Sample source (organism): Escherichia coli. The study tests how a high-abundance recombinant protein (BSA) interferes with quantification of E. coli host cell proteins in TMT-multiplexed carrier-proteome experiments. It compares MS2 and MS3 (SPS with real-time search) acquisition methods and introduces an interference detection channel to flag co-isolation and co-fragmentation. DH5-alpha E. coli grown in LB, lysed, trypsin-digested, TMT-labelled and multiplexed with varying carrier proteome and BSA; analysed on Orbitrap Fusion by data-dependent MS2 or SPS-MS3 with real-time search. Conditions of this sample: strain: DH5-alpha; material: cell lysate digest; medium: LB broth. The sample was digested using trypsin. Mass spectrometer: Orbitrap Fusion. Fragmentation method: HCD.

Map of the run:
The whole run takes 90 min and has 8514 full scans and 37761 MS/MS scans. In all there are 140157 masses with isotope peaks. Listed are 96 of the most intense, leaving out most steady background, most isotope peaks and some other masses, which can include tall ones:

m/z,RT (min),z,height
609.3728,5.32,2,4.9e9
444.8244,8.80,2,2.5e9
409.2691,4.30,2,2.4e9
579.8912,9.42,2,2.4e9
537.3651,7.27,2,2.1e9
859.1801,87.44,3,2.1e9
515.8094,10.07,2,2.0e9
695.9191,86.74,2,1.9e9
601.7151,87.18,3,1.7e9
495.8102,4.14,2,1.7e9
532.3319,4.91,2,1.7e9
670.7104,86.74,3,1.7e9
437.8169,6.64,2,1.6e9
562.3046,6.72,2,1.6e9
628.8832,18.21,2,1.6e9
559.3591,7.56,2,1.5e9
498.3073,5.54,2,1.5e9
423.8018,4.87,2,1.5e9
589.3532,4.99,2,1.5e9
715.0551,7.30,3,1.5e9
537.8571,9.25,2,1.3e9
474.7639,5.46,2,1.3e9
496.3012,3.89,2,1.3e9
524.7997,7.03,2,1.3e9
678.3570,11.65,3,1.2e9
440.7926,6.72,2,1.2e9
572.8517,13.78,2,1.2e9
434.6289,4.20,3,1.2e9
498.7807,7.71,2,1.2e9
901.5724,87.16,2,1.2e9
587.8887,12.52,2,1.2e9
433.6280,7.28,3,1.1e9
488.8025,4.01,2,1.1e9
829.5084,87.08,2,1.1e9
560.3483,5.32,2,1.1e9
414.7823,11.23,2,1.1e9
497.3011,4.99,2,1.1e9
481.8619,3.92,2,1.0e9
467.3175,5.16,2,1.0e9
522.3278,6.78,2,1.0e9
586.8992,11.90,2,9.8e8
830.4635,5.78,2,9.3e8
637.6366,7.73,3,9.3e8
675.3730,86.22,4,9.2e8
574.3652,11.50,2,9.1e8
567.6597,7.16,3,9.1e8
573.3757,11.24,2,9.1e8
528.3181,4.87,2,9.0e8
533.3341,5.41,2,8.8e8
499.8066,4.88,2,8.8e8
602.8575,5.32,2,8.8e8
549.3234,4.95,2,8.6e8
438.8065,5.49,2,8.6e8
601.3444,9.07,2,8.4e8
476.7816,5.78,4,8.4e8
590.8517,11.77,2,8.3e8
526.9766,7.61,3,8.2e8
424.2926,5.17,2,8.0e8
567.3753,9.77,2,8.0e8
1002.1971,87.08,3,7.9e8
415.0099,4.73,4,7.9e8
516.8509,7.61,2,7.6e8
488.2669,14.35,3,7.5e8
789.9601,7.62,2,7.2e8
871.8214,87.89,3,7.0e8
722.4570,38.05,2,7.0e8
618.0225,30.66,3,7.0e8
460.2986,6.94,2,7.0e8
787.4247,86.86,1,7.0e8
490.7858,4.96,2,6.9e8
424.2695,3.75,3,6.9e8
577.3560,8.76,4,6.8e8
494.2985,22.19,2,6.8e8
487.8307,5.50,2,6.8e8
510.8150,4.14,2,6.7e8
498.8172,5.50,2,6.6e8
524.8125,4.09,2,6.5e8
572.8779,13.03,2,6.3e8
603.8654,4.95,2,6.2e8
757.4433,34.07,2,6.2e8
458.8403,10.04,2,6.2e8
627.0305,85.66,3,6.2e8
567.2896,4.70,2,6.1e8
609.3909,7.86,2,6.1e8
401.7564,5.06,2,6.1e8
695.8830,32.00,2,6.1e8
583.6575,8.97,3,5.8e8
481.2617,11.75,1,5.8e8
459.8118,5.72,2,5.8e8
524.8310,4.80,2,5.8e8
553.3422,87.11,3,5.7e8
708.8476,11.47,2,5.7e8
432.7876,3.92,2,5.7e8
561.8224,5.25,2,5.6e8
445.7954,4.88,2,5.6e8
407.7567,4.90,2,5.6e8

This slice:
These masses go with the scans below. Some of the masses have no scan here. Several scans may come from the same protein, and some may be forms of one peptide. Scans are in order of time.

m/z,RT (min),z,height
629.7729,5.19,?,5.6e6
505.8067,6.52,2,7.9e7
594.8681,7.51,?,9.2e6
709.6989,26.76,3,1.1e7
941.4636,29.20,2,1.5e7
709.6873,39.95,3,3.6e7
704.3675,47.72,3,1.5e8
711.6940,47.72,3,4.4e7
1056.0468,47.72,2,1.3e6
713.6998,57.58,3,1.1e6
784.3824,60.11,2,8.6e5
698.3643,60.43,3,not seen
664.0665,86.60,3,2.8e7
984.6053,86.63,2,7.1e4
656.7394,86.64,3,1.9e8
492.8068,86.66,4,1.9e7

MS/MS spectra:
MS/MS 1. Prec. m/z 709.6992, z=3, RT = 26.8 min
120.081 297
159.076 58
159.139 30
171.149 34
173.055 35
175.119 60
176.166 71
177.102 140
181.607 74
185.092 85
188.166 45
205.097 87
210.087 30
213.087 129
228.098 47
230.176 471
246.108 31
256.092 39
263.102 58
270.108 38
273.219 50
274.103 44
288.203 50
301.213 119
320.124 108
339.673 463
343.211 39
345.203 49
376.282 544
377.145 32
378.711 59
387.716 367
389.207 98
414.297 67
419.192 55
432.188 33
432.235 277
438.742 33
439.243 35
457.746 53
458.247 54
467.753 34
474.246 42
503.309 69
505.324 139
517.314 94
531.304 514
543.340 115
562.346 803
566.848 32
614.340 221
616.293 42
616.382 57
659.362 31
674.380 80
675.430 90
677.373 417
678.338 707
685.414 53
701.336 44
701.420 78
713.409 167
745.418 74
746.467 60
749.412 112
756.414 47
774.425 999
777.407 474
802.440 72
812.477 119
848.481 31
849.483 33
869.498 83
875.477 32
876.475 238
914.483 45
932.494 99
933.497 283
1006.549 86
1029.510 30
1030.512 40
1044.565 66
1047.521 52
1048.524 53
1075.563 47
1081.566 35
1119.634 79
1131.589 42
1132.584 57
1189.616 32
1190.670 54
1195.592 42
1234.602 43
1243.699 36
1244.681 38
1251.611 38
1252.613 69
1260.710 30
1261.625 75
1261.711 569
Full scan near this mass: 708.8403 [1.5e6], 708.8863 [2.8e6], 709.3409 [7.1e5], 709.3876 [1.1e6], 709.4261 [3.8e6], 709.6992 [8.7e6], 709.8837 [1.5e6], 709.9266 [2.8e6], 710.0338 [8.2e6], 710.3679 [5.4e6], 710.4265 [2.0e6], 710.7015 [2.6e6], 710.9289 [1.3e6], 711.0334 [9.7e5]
Possible peptides:
* (tmt)-SDVM(ox)VVGFDGTPDGEK(tmt) (near certain)
Matched peaks: 376.282 [y1 +K(tmt)], 505.324 [y2 +E], 562.346 [y3 +G], 677.373 [y4 +D], 774.425 [y5 +P], 387.716 [y5^2], 875.477 [y6 +T], 932.494 [y7 +G], 1047.521 [y8 +D], 1251.611 [y10 +GF], 432.235 [b2 +(tmt)-SD], 531.304 [b3 +V], 678.338 [b4 +M(ox)], 777.407 [b5 +V], 876.475 [b6 +V], 933.497 [b7 +G], 1195.592 [b9 +FD], 1252.613 [b10 +G], 659.362 [y4-H2O], 756.414 [y5-H2O], 378.711 [y5-H2O^2], 914.483 [y7-H2O], 457.746 [y7-H2O^2], 458.247 [y7-NH3^2], 1029.510 [y8-H2O], 1030.512 [y8-NH3], 614.340 [b4-CH4SO], 713.409 [b5-CH4SO], 812.477 [b6-CH4SO], 869.498 [b7-CH4SO], 1234.602 [b10-H2O], 503.309 [a3], 749.412 [a5], 848.481 [a6], 159.076 [internal GT], 173.055 [internal DG], 177.102 [internal GF-CO], 185.092 [internal PD-CO], 205.097 [internal GF], 213.087 [internal PD], 256.092 [internal DGT-H2O], 263.102 [internal FD], 270.108 [internal PDG], 274.103 [internal DGT], 320.124 [internal GFD], 377.145 [internal GFDG], 419.192 [internal VGFD], 120.081 [imm F], 849.483 [a6 isotope], 1048.524 [y8 isotope]

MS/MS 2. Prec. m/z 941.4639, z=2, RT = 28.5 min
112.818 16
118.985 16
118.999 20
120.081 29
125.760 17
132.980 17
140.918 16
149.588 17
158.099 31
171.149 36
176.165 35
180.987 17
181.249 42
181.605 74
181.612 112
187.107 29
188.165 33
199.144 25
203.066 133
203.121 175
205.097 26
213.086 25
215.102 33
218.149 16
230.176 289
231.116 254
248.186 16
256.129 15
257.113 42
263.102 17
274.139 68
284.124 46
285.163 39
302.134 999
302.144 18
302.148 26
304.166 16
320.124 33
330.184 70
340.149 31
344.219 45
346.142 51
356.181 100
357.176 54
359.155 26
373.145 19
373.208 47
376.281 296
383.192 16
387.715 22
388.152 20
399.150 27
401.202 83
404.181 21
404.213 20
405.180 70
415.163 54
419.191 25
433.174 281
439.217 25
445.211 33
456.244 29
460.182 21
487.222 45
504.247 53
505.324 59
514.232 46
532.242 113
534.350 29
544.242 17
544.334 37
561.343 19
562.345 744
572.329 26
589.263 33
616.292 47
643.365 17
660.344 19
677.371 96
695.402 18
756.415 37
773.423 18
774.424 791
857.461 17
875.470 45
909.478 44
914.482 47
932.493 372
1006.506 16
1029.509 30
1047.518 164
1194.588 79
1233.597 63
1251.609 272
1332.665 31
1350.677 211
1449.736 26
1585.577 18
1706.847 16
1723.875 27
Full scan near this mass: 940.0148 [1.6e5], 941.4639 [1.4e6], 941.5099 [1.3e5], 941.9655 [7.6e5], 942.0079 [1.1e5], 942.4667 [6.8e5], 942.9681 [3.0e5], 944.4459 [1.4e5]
Relative to scan 1, this peptide measures about 245.16 Da lighter. The peaks in common include that scan's y2, y3, y4, y5, y6, y7, y8 and y10. Moved by the same mass: scan 1's b4 to 433.174, b5 to 532.242.
Possible peptides:
* SDVMVVGFDGTPDGEK(tmt) (near certain)
Matched peaks: 376.281 [y1 +K(tmt)], 505.324 [y2 +E], 562.345 [y3 +G], 677.371 [y4 +D], 774.424 [y5 +P], 875.470 [y6 +T], 932.493 [y7 +G], 1047.518 [y8 +D], 1194.588 [y9 +F], 1251.609 [y10 +G], 1350.677 [y11 +V], 1449.736 [y12 +V], 203.066 [b2 +SD], 302.134 [b3 +V], 433.174 [b4 +M], 532.242 [b5 +V], 544.334 [y3-H2O], 660.344 [y4-NH3], 756.415 [y5-H2O], 857.461 [y6-H2O], 914.482 [y7-H2O], 1029.509 [y8-H2O], 1233.597 [y10-H2O], 1332.665 [y11-H2O], 284.124 [b3-H2O], 415.163 [b4-H2O], 514.232 [b5-H2O], 274.139 [a3], 405.180 [a4], 504.247 [a5], 171.149 [internal VV-CO], 187.107 [internal DV-CO], 199.144 [internal VV], 203.121 [internal VM-CO], 205.097 [internal GF], 213.086 [internal PD], 215.102 [internal DV], 231.116 [internal VM], 256.129 [internal GTP], 263.102 [internal FD], 304.166 [internal VGF], 320.124 [internal GFD], 330.184 [internal VMV], 346.142 [internal DVM], 399.150 [internal PDGE], 419.191 [internal VGFD], 445.211 [internal DVMV], 120.081 [imm F]

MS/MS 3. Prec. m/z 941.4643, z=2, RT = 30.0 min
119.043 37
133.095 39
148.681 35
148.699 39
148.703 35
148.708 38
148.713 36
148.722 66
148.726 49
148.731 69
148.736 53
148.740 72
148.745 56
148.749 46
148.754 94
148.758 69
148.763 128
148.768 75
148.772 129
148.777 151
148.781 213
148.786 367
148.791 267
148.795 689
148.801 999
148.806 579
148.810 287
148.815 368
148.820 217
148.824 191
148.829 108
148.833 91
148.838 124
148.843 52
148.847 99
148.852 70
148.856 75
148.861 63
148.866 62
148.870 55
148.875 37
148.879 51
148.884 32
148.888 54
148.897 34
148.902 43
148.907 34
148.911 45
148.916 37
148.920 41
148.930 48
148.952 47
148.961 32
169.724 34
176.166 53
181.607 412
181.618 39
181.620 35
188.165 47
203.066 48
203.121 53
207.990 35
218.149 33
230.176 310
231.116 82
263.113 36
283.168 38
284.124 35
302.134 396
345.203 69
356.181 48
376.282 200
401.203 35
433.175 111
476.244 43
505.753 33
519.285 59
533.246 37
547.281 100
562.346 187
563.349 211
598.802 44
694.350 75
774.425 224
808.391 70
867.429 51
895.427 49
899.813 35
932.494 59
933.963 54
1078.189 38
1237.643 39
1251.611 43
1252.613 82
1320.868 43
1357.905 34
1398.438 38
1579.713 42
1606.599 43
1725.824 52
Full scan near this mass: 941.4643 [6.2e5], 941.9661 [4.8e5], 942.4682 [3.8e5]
Same precursor as scan 2, but 2 min later. The peaks in common include scan 2's b2, b3, b4, y1, y3, y5, y7 and y10.
Possible peptides:
* SDVMVVGFDGTPDGEK(tmt) (toss-up)
Matched peaks: 376.282 [y1 +K(tmt)], 562.346 [y3 +GE], 774.425 [y5 +PD], 932.494 [y7 +GT], 1251.611 [y10 +GFD], 203.066 [b2 +SD], 302.134 [b3 +V], 433.175 [b4 +M], 284.124 [b3-H2O]

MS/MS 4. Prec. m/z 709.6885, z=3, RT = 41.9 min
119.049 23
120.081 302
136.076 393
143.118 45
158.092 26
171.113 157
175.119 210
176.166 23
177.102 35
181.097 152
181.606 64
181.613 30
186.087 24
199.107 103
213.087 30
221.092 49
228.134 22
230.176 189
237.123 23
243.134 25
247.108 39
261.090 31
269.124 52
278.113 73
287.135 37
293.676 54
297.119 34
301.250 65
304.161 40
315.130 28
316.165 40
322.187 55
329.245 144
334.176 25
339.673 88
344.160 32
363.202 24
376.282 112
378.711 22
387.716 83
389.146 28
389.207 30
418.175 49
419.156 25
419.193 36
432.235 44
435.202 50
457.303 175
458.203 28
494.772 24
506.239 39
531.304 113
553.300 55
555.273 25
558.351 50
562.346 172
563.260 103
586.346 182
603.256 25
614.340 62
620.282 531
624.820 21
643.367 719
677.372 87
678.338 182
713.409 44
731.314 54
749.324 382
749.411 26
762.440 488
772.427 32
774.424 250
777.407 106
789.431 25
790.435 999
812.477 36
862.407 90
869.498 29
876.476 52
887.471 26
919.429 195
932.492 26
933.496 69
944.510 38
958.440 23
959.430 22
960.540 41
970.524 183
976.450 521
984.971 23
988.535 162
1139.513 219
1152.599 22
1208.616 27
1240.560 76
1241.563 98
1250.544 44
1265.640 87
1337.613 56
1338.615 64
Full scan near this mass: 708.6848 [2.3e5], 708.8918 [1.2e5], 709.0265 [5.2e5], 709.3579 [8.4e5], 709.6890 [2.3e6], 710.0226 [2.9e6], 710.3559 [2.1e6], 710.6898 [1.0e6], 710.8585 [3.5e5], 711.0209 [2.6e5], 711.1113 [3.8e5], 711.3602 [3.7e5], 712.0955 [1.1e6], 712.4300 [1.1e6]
Same precursor as scan 1, but 15 min later. Shared peaks include scan 1's b6, b7, y1, y3, y4, y5, y5^2 and y7.
Possible peptides:
* (tmt)-SDVM(ox)VVGFDGTPDGEK(tmt) (very likely)
Matched peaks: 376.282 [y1 +K(tmt)], 562.346 [y3 +GE], 677.372 [y4 +D], 774.424 [y5 +P], 387.716 [y5^2], 932.492 [y7 +GT], 432.235 [b2 +(tmt)-SD], 531.304 [b3 +V], 678.338 [b4 +M(ox)], 777.407 [b5 +V], 876.476 [b6 +V], 933.496 [b7 +G], 378.711 [y5-H2O^2], 614.340 [b4-CH4SO], 713.409 [b5-CH4SO], 812.477 [b6-CH4SO], 869.498 [b7-CH4SO], 749.411 [a5], 120.081 [imm F]

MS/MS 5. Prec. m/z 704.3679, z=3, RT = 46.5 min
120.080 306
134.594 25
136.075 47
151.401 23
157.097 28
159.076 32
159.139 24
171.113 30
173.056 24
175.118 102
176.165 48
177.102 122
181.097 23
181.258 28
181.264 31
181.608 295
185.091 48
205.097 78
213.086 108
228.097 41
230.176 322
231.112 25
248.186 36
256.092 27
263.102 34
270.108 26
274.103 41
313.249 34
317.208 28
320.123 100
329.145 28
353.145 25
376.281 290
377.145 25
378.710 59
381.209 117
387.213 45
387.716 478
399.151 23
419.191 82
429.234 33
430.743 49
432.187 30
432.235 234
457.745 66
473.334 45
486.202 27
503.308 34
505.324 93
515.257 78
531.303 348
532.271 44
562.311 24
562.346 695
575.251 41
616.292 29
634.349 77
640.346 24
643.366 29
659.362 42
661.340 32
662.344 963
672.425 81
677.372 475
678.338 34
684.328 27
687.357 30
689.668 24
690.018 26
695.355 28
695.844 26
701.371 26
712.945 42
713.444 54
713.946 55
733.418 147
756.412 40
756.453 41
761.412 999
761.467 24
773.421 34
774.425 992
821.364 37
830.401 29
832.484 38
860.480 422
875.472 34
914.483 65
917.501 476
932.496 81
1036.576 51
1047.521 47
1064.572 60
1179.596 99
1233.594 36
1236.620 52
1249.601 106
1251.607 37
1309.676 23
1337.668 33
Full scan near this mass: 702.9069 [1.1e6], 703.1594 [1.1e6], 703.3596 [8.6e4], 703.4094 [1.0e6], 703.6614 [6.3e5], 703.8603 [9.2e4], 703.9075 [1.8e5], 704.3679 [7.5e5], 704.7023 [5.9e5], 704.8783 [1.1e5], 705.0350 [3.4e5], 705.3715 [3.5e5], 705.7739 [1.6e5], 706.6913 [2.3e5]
Against scan 2, the neutral mass is about 229.17 Da heavier. Recurring here: that scan's y2, y3, y4, y5, y6, y7, y8 and y10. Moved by the same mass: that scan's b2 to 432.235, b3 to 531.303, b4 to 662.344, b5 to 761.412.
Possible peptides:
* (tmt)-SDVMVVGFDGTPDGEK(tmt) (near certain)
Matched peaks: 376.281 [y1 +K(tmt)], 505.324 [y2 +E], 562.346 [y3 +G], 677.372 [y4 +D], 774.425 [y5 +P], 387.716 [y5^2], 875.472 [y6 +T], 932.496 [y7 +G], 1047.521 [y8 +D], 1251.607 [y10 +GF], 317.208 [b1 +(tmt)-S], 432.235 [b2 +D], 531.303 [b3 +V], 662.344 [b4 +M], 761.412 [b5 +V], 860.480 [b6 +V], 917.501 [b7 +G], 1064.572 [b8 +F], 1179.596 [b9 +D], 1236.620 [b10 +G], 1337.668 [b11 +T], 659.362 [y4-H2O], 756.412 [y5-H2O], 378.710 [y5-H2O^2], 429.234 [y6-H2O^2], 914.483 [y7-H2O], 457.745 [y7-H2O^2], 515.257 [y8-H2O^2], 1233.594 [y10-H2O], 503.308 [a3], 634.349 [a4], 733.418 [a5], 832.484 [a6], 1036.576 [a8], 1309.676 [a11], 157.097 [internal VG], 159.076 [internal GT], 173.056 [internal DG], 177.102 [internal GF-CO], 185.091 [internal PD-CO], 205.097 [internal GF], 213.086 [internal PD], 256.092 [internal DGT-H2O], 263.102 [internal FD], 270.108 [internal PDG], 274.103 [internal DGT], 377.145 [internal GFDG], 399.151 [internal PDGE], 120.080 [imm F]

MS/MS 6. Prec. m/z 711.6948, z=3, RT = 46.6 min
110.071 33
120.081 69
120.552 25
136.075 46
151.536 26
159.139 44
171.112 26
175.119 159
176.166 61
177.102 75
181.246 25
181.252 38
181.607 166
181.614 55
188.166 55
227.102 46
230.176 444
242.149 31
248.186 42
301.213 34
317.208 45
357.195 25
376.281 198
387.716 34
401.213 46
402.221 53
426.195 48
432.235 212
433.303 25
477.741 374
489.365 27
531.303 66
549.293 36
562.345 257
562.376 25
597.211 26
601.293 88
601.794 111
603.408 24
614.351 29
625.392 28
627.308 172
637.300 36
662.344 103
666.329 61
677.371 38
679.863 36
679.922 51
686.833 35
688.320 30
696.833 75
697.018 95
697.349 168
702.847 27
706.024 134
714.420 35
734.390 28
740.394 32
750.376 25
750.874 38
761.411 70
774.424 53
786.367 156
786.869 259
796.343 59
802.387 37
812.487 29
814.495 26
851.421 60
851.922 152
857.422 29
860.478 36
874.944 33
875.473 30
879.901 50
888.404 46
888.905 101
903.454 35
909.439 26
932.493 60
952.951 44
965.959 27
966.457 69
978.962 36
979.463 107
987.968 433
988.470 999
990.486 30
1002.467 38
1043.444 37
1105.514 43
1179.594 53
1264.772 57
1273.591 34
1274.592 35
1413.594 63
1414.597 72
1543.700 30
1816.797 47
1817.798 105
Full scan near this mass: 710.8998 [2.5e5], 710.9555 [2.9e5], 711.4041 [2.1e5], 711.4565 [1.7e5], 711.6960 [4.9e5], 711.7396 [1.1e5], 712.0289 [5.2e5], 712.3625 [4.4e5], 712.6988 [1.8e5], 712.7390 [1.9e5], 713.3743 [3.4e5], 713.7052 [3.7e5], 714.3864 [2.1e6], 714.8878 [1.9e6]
Compared with scan 5, this peptide measures about 21.98 Da heavier. The peaks in common include scan 5's b6, y1, y3, y4, y5, y5^2, y6 and y7. Moved by the same mass: that scan's y10 to 1273.591.
Possible peptides:
* (tmt)-SDVMVVGFDGTPDGEK(tmt) + a sodium ion in place of a proton (+21.982 Da) (site open) (very likely)
Matched peaks: 376.281 [y1 +K(tmt)], 562.345 [y3 +GE], 677.371 [y4 +D], 774.424 [y5 +P], 387.716 [y5^2], 875.473 [y6 +T], 932.493 [y7 +G], 1273.591 [y10 +GFD(na)], 637.300 [y10^2], 686.833 [y11^2 +V], 851.421 [y14^2 +VMV], 317.208 [b1 +(tmt)-S], 432.235 [b2 +D], 531.303 [b3 +V], 662.344 [b4 +M], 761.411 [b5 +V], 860.478 [b6 +V], 706.024 [precursor-NH3^3], 120.081 [imm F], 1274.592 [y10 isotope]

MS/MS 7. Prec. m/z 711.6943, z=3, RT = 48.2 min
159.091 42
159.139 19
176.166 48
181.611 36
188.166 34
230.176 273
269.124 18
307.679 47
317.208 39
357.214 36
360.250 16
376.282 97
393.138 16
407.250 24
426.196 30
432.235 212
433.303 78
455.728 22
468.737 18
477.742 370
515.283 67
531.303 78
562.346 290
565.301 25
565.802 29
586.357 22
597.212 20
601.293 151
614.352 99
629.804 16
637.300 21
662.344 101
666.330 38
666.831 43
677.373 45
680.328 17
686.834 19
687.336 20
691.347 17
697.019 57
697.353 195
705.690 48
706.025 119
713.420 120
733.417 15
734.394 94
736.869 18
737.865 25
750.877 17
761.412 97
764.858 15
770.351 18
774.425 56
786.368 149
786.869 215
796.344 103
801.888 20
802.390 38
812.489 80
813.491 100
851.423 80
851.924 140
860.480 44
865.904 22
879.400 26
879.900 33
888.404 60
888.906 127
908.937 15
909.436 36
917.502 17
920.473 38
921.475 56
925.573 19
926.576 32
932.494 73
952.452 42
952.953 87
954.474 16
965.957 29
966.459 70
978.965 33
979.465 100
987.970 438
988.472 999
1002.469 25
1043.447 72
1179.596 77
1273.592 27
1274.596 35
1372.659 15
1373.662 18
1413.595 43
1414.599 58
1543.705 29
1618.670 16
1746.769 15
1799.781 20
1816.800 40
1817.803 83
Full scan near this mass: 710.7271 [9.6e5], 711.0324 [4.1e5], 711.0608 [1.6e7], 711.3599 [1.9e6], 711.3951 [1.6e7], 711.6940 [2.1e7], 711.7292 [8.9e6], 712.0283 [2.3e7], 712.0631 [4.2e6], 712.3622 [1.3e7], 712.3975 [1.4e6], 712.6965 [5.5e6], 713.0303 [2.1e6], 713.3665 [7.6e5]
Possible peptides: not identified

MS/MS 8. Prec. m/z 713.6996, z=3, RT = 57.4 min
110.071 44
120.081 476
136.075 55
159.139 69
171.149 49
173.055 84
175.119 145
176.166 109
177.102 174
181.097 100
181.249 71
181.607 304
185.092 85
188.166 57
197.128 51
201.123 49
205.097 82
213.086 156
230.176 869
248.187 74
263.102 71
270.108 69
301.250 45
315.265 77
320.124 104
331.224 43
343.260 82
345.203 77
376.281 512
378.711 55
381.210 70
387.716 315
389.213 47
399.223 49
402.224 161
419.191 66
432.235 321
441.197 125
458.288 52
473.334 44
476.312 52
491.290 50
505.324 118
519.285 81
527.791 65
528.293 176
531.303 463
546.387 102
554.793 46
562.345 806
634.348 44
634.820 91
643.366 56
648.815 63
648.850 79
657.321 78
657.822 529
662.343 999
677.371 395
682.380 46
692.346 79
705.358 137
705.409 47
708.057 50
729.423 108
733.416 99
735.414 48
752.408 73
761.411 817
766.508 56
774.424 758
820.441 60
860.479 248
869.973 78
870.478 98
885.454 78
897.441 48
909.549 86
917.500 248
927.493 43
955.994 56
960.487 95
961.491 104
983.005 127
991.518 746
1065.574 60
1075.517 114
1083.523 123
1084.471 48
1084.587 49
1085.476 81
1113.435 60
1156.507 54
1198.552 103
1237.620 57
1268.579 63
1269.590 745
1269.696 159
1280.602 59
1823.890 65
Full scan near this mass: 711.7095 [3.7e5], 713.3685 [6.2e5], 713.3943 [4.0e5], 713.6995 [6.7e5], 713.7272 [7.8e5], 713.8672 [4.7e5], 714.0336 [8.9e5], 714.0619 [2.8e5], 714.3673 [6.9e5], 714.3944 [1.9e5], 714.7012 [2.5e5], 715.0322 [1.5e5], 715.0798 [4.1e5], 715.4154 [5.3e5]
Against scan 5, the neutral mass is about 28.00 Da heavier. The peaks in common include that scan's b6, b7, y1, y2, y3, y4, y5 and y5^2. Moved by the same mass: scan 5's y7 to 960.487, y8 to 1075.517.
Possible peptides:
* (tmt)-SDVMVVGFDGT(fo)PDGEK(tmt) (very likely)
Matched peaks: 376.281 [y1 +K(tmt)], 505.324 [y2 +E], 562.345 [y3 +G], 677.371 [y4 +D], 774.424 [y5 +P], 387.716 [y5^2], 960.487 [y7 +GT(fo)], 1075.517 [y8 +D], 432.235 [b2 +(tmt)-SD], 531.303 [b3 +V], 662.343 [b4 +M], 761.411 [b5 +V], 860.479 [b6 +V], 917.500 [b7 +G], 378.711 [y5-H2O^2], 885.454 [y6-H2O], 634.348 [a4], 733.416 [a5], 173.055 [internal DG], 177.102 [internal GF-CO], 185.092 [internal PD-CO], 205.097 [internal GF], 213.086 [internal PD], 263.102 [internal FD], 270.108 [internal PDG], 320.124 [internal GFD], 120.081 [imm F], 961.491 [y7 isotope]

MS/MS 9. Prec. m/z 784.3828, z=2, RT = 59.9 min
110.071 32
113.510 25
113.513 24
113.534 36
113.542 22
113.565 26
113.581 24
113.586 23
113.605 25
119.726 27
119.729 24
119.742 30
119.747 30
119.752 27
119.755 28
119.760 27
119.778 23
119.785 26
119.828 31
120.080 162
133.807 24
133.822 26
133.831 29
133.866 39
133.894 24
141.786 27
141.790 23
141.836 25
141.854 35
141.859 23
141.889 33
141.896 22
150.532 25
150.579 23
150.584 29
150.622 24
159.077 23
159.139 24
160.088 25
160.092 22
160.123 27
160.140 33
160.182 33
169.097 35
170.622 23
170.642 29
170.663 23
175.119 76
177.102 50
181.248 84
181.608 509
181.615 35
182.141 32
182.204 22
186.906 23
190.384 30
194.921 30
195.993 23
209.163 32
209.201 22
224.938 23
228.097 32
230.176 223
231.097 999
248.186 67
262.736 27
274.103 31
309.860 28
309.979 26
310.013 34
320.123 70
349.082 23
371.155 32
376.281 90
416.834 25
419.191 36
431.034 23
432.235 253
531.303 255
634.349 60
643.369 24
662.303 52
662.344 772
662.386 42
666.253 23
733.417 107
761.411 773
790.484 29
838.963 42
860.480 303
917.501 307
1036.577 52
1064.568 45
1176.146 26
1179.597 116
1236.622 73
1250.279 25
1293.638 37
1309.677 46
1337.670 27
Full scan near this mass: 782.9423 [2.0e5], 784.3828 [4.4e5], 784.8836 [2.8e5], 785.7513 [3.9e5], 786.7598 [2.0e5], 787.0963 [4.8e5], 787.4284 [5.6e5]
Compared with scan 5, the neutral mass is about 543.33 Da lighter. Recurring here: that scan's b4, b5, b6, b7, b8, b9, b10 and b11. Moved by the same mass: that scan's y5 to 231.097 (y2 here).
Possible peptides:
* (tmt)-SDVMVVGFDGTPD (near certain)
Matched peaks: 231.097 [y2 +PD], 432.235 [b2 +(tmt)-SD], 531.303 [b3 +V], 662.344 [b4 +M], 761.411 [b5 +V], 860.480 [b6 +V], 917.501 [b7 +G], 1064.568 [b8 +F], 1179.597 [b9 +D], 1236.622 [b10 +G], 1337.670 [b11 +T], 371.155 [y4-H2O], 634.349 [a4], 733.417 [a5], 1036.577 [a8], 1309.677 [a11], 159.077 [internal GT], 274.103 [internal DGT], 320.123 [internal GFD], 120.080 [imm F]

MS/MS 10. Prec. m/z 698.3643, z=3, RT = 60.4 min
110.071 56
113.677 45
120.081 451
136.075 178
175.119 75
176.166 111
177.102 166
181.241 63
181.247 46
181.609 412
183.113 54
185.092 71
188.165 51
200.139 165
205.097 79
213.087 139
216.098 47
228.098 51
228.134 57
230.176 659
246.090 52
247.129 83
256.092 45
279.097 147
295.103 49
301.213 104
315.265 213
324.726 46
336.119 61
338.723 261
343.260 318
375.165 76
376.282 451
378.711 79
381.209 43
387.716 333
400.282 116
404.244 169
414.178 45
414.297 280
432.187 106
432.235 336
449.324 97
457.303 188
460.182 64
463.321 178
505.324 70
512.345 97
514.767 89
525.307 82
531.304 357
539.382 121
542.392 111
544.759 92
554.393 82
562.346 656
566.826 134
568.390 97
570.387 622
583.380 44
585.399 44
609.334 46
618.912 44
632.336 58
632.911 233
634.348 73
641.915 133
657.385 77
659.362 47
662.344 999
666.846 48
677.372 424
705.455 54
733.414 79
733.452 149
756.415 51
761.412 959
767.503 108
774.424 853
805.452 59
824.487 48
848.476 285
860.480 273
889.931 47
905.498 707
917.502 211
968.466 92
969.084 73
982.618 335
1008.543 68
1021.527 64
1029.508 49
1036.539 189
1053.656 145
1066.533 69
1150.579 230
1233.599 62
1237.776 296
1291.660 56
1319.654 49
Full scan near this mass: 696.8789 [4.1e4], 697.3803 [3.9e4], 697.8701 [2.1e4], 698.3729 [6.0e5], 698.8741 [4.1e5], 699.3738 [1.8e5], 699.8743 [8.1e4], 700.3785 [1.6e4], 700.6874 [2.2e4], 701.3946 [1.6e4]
Possible peptides:
* (tmt)-SDVMVVGFDGT(-h2o)PDGEK(tmt) (toss-up)
* (tmt)-SDVMVVGFD(-h2o)GTPDGEK(tmt) (toss-up)
The doubt is over which residue is modified.
Matched peaks (top candidate): 376.282 [y1 +K(tmt)], 505.324 [y2 +E], 562.346 [y3 +G], 677.372 [y4 +D], 774.424 [y5 +P], 387.716 [y5^2], 1029.508 [y8 +DGT(-h2o)], 1233.599 [y10 +GF], 666.846 [y11^2 +V], 432.235 [b2 +(tmt)-SD], 531.304 [b3 +V], 662.344 [b4 +M], 761.412 [b5 +V], 860.480 [b6 +V], 917.502 [b7 +G], 1319.654 [b11], 659.362 [y4-H2O], 756.415 [y5-H2O], 378.711 [y5-H2O^2], 404.244 [a2], 634.348 [a4], 733.414 [a5], 1291.660 [a11], 256.092 [internal DGT(-h2o)], 120.081 [imm F]

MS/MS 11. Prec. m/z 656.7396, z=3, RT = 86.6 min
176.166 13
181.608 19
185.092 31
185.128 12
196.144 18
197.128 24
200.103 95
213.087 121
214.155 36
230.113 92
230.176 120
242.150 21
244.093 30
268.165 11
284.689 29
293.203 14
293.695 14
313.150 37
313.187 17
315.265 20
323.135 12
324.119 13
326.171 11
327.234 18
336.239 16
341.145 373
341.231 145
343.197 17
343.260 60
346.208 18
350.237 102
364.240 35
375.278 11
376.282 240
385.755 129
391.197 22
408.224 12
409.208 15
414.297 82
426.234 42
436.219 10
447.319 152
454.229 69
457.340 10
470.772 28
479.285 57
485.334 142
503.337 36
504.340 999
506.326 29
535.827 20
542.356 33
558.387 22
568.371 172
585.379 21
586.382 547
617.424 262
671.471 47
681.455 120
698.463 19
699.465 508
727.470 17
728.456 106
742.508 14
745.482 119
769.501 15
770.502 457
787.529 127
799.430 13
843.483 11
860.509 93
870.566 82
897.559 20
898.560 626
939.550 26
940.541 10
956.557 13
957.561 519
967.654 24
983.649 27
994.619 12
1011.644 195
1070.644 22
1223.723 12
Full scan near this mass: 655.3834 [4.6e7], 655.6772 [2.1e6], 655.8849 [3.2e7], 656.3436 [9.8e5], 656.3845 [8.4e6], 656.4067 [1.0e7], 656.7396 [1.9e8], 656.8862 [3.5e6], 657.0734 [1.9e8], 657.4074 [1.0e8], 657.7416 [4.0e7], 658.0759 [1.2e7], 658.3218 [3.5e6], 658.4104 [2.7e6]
Possible peptides:
* (tmt)-LAATIAQLPDQIGAK(tmt) (near certain)
Matched peaks: 376.282 [y1 +K(tmt)], 447.319 [y2 +A], 504.340 [y3 +G], 617.424 [y4 +I], 745.482 [y5 +Q], 860.509 [y6 +D], 957.561 [y7 +P], 479.285 [y7^2], 1070.644 [y8 +L], 535.827 [y8^2], 343.260 [b1 +(tmt)-L], 414.297 [b2 +A], 485.334 [b3 +A], 586.382 [b4 +T], 699.465 [b5 +I], 770.502 [b6 +A], 898.560 [b7 +Q], 1011.644 [b8 +L], 1223.723 [b10 +PD], 728.456 [y5-NH3], 843.483 [y6-NH3], 939.550 [y7-H2O], 940.541 [y7-NH3], 470.772 [y7-NH3^2], 568.371 [b4-H2O], 681.455 [b5-H2O], 994.619 [b8-NH3], 315.265 [a1], 457.340 [a3], 558.387 [a4], 671.471 [a5], 742.508 [a6], 870.566 [a7], 983.649 [a8], 185.092 [internal PD-CO], 185.128 [internal IA], 200.103 [internal AQ], 213.087 [internal PD], 214.155 [internal QL-CO], 242.150 [internal QL], 244.093 [internal DQ], 313.187 [internal IAQ], 326.171 [internal LPD], 341.145 [internal PDQ], 454.229 [internal QLPD]

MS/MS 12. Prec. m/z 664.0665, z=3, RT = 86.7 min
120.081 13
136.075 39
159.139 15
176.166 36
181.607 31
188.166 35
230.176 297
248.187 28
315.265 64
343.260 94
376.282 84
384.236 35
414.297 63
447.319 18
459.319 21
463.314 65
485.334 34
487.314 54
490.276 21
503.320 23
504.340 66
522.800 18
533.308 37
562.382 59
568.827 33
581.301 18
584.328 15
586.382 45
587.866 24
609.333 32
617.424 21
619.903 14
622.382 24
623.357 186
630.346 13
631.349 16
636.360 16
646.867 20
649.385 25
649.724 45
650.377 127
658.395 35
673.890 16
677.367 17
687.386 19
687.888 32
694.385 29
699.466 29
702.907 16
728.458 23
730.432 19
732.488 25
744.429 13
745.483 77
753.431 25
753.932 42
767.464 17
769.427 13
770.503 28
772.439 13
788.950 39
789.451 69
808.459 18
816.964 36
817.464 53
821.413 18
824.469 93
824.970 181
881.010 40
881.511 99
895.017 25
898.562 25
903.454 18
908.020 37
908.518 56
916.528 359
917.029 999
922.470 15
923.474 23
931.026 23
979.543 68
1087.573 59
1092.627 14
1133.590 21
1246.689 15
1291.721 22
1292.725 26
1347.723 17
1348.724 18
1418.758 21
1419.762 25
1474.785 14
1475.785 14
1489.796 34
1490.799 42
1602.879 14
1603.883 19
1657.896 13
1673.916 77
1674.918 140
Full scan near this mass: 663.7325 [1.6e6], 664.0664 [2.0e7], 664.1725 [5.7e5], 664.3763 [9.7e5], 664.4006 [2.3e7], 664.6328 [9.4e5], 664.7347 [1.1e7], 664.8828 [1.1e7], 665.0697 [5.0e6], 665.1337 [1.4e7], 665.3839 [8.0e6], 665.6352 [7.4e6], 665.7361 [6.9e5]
Compared with scan 11, the neutral mass is about 21.98 Da heavier. The peaks in common include scan 11's b5, b6, b7, y1, y2, y3, y4 and y5. Moved by the same mass, divided by the ion's charge: scan 11's y7 to 979.543, y7^2 to 490.276, y8 to 1092.627.
Possible peptides:
* (tmt)-LAATIAQLPDQIGAK(tmt) with a sodium ion in place of a proton (+21.982 Da); the site is not settled (very likely)
Matched peaks: 376.282 [y1 +K(tmt)], 447.319 [y2 +A], 504.340 [y3 +G], 617.424 [y4 +I], 745.483 [y5 +Q], 979.543 [y7 +PD(na)], 490.276 [y7^2], 1092.627 [y8 +L], 1291.721 [y10 +AQ], 702.907 [y11^2 +I], 753.431 [y12^2 +T], 788.950 [y13^2 +A], 824.469 [y14^2 +A], 343.260 [b1 +(tmt)-L], 414.297 [b2 +A], 485.334 [b3 +A], 586.382 [b4 +T], 699.466 [b5 +I], 770.503 [b6 +A], 898.562 [b7 +Q], 487.314 [y3-NH3], 728.458 [y5-NH3], 694.385 [y11-NH3^2], 744.429 [y12-H2O^2], 315.265 [a1], 658.395 [precursor-NH3^3], 753.932 [y12^2 isotope], 789.451 [y13^2 isotope], 824.970 [y14^2 isotope], 1292.725 [y10 isotope]

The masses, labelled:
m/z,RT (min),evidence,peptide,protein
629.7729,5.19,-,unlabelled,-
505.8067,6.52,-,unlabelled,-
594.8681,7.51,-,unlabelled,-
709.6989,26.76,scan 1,(tmt)-SDVM(ox)VVGFDGTPDGEK(tmt),rbsB
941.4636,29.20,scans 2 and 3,SDVMVVGFDGTPDGEK(tmt),rbsB
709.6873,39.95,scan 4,(tmt)-SDVM(ox)VVGFDGTPDGEK(tmt),rbsB
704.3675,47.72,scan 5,(tmt)-SDVMVVGFDGTPDGEK(tmt),rbsB
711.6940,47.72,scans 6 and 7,(tmt)-SDVMVVGFDGTPDGEK(tmt) with a sodium ion in place of a proton (+21.982 Da); the site is not settled,rbsB
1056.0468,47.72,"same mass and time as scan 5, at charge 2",(tmt)-SDVMVVGFDGTPDGEK(tmt),rbsB
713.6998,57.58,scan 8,(tmt)-SDVMVVGFDGT(fo)PDGEK(tmt),rbsB
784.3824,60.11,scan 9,(tmt)-SDVMVVGFDGTPD,rbsB
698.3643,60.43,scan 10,(tmt)-SDVMVVGFDGT(-h2o)PDGEK(tmt) (site uncertain),rbsB
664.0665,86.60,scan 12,"(tmt)-LAATIAQLPDQIGAK(tmt), carrying a sodium ion in place of a proton (+21.982 Da) at an undetermined site",rbsB
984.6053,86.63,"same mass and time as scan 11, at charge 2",(tmt)-LAATIAQLPDQIGAK(tmt),rbsB
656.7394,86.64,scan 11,(tmt)-LAATIAQLPDQIGAK(tmt),rbsB
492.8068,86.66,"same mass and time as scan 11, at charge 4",(tmt)-LAATIAQLPDQIGAK(tmt),rbsB

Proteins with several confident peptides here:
- Scans 1, 2, 4, 5, 6, 8, 9, 10, 11 and 12: 3 peptides of Ribose import binding protein RbsB (rbsB, P02925). These scans cover residues 232-247 and 254-268 of its 296 residues. Scan 3 may belong here too.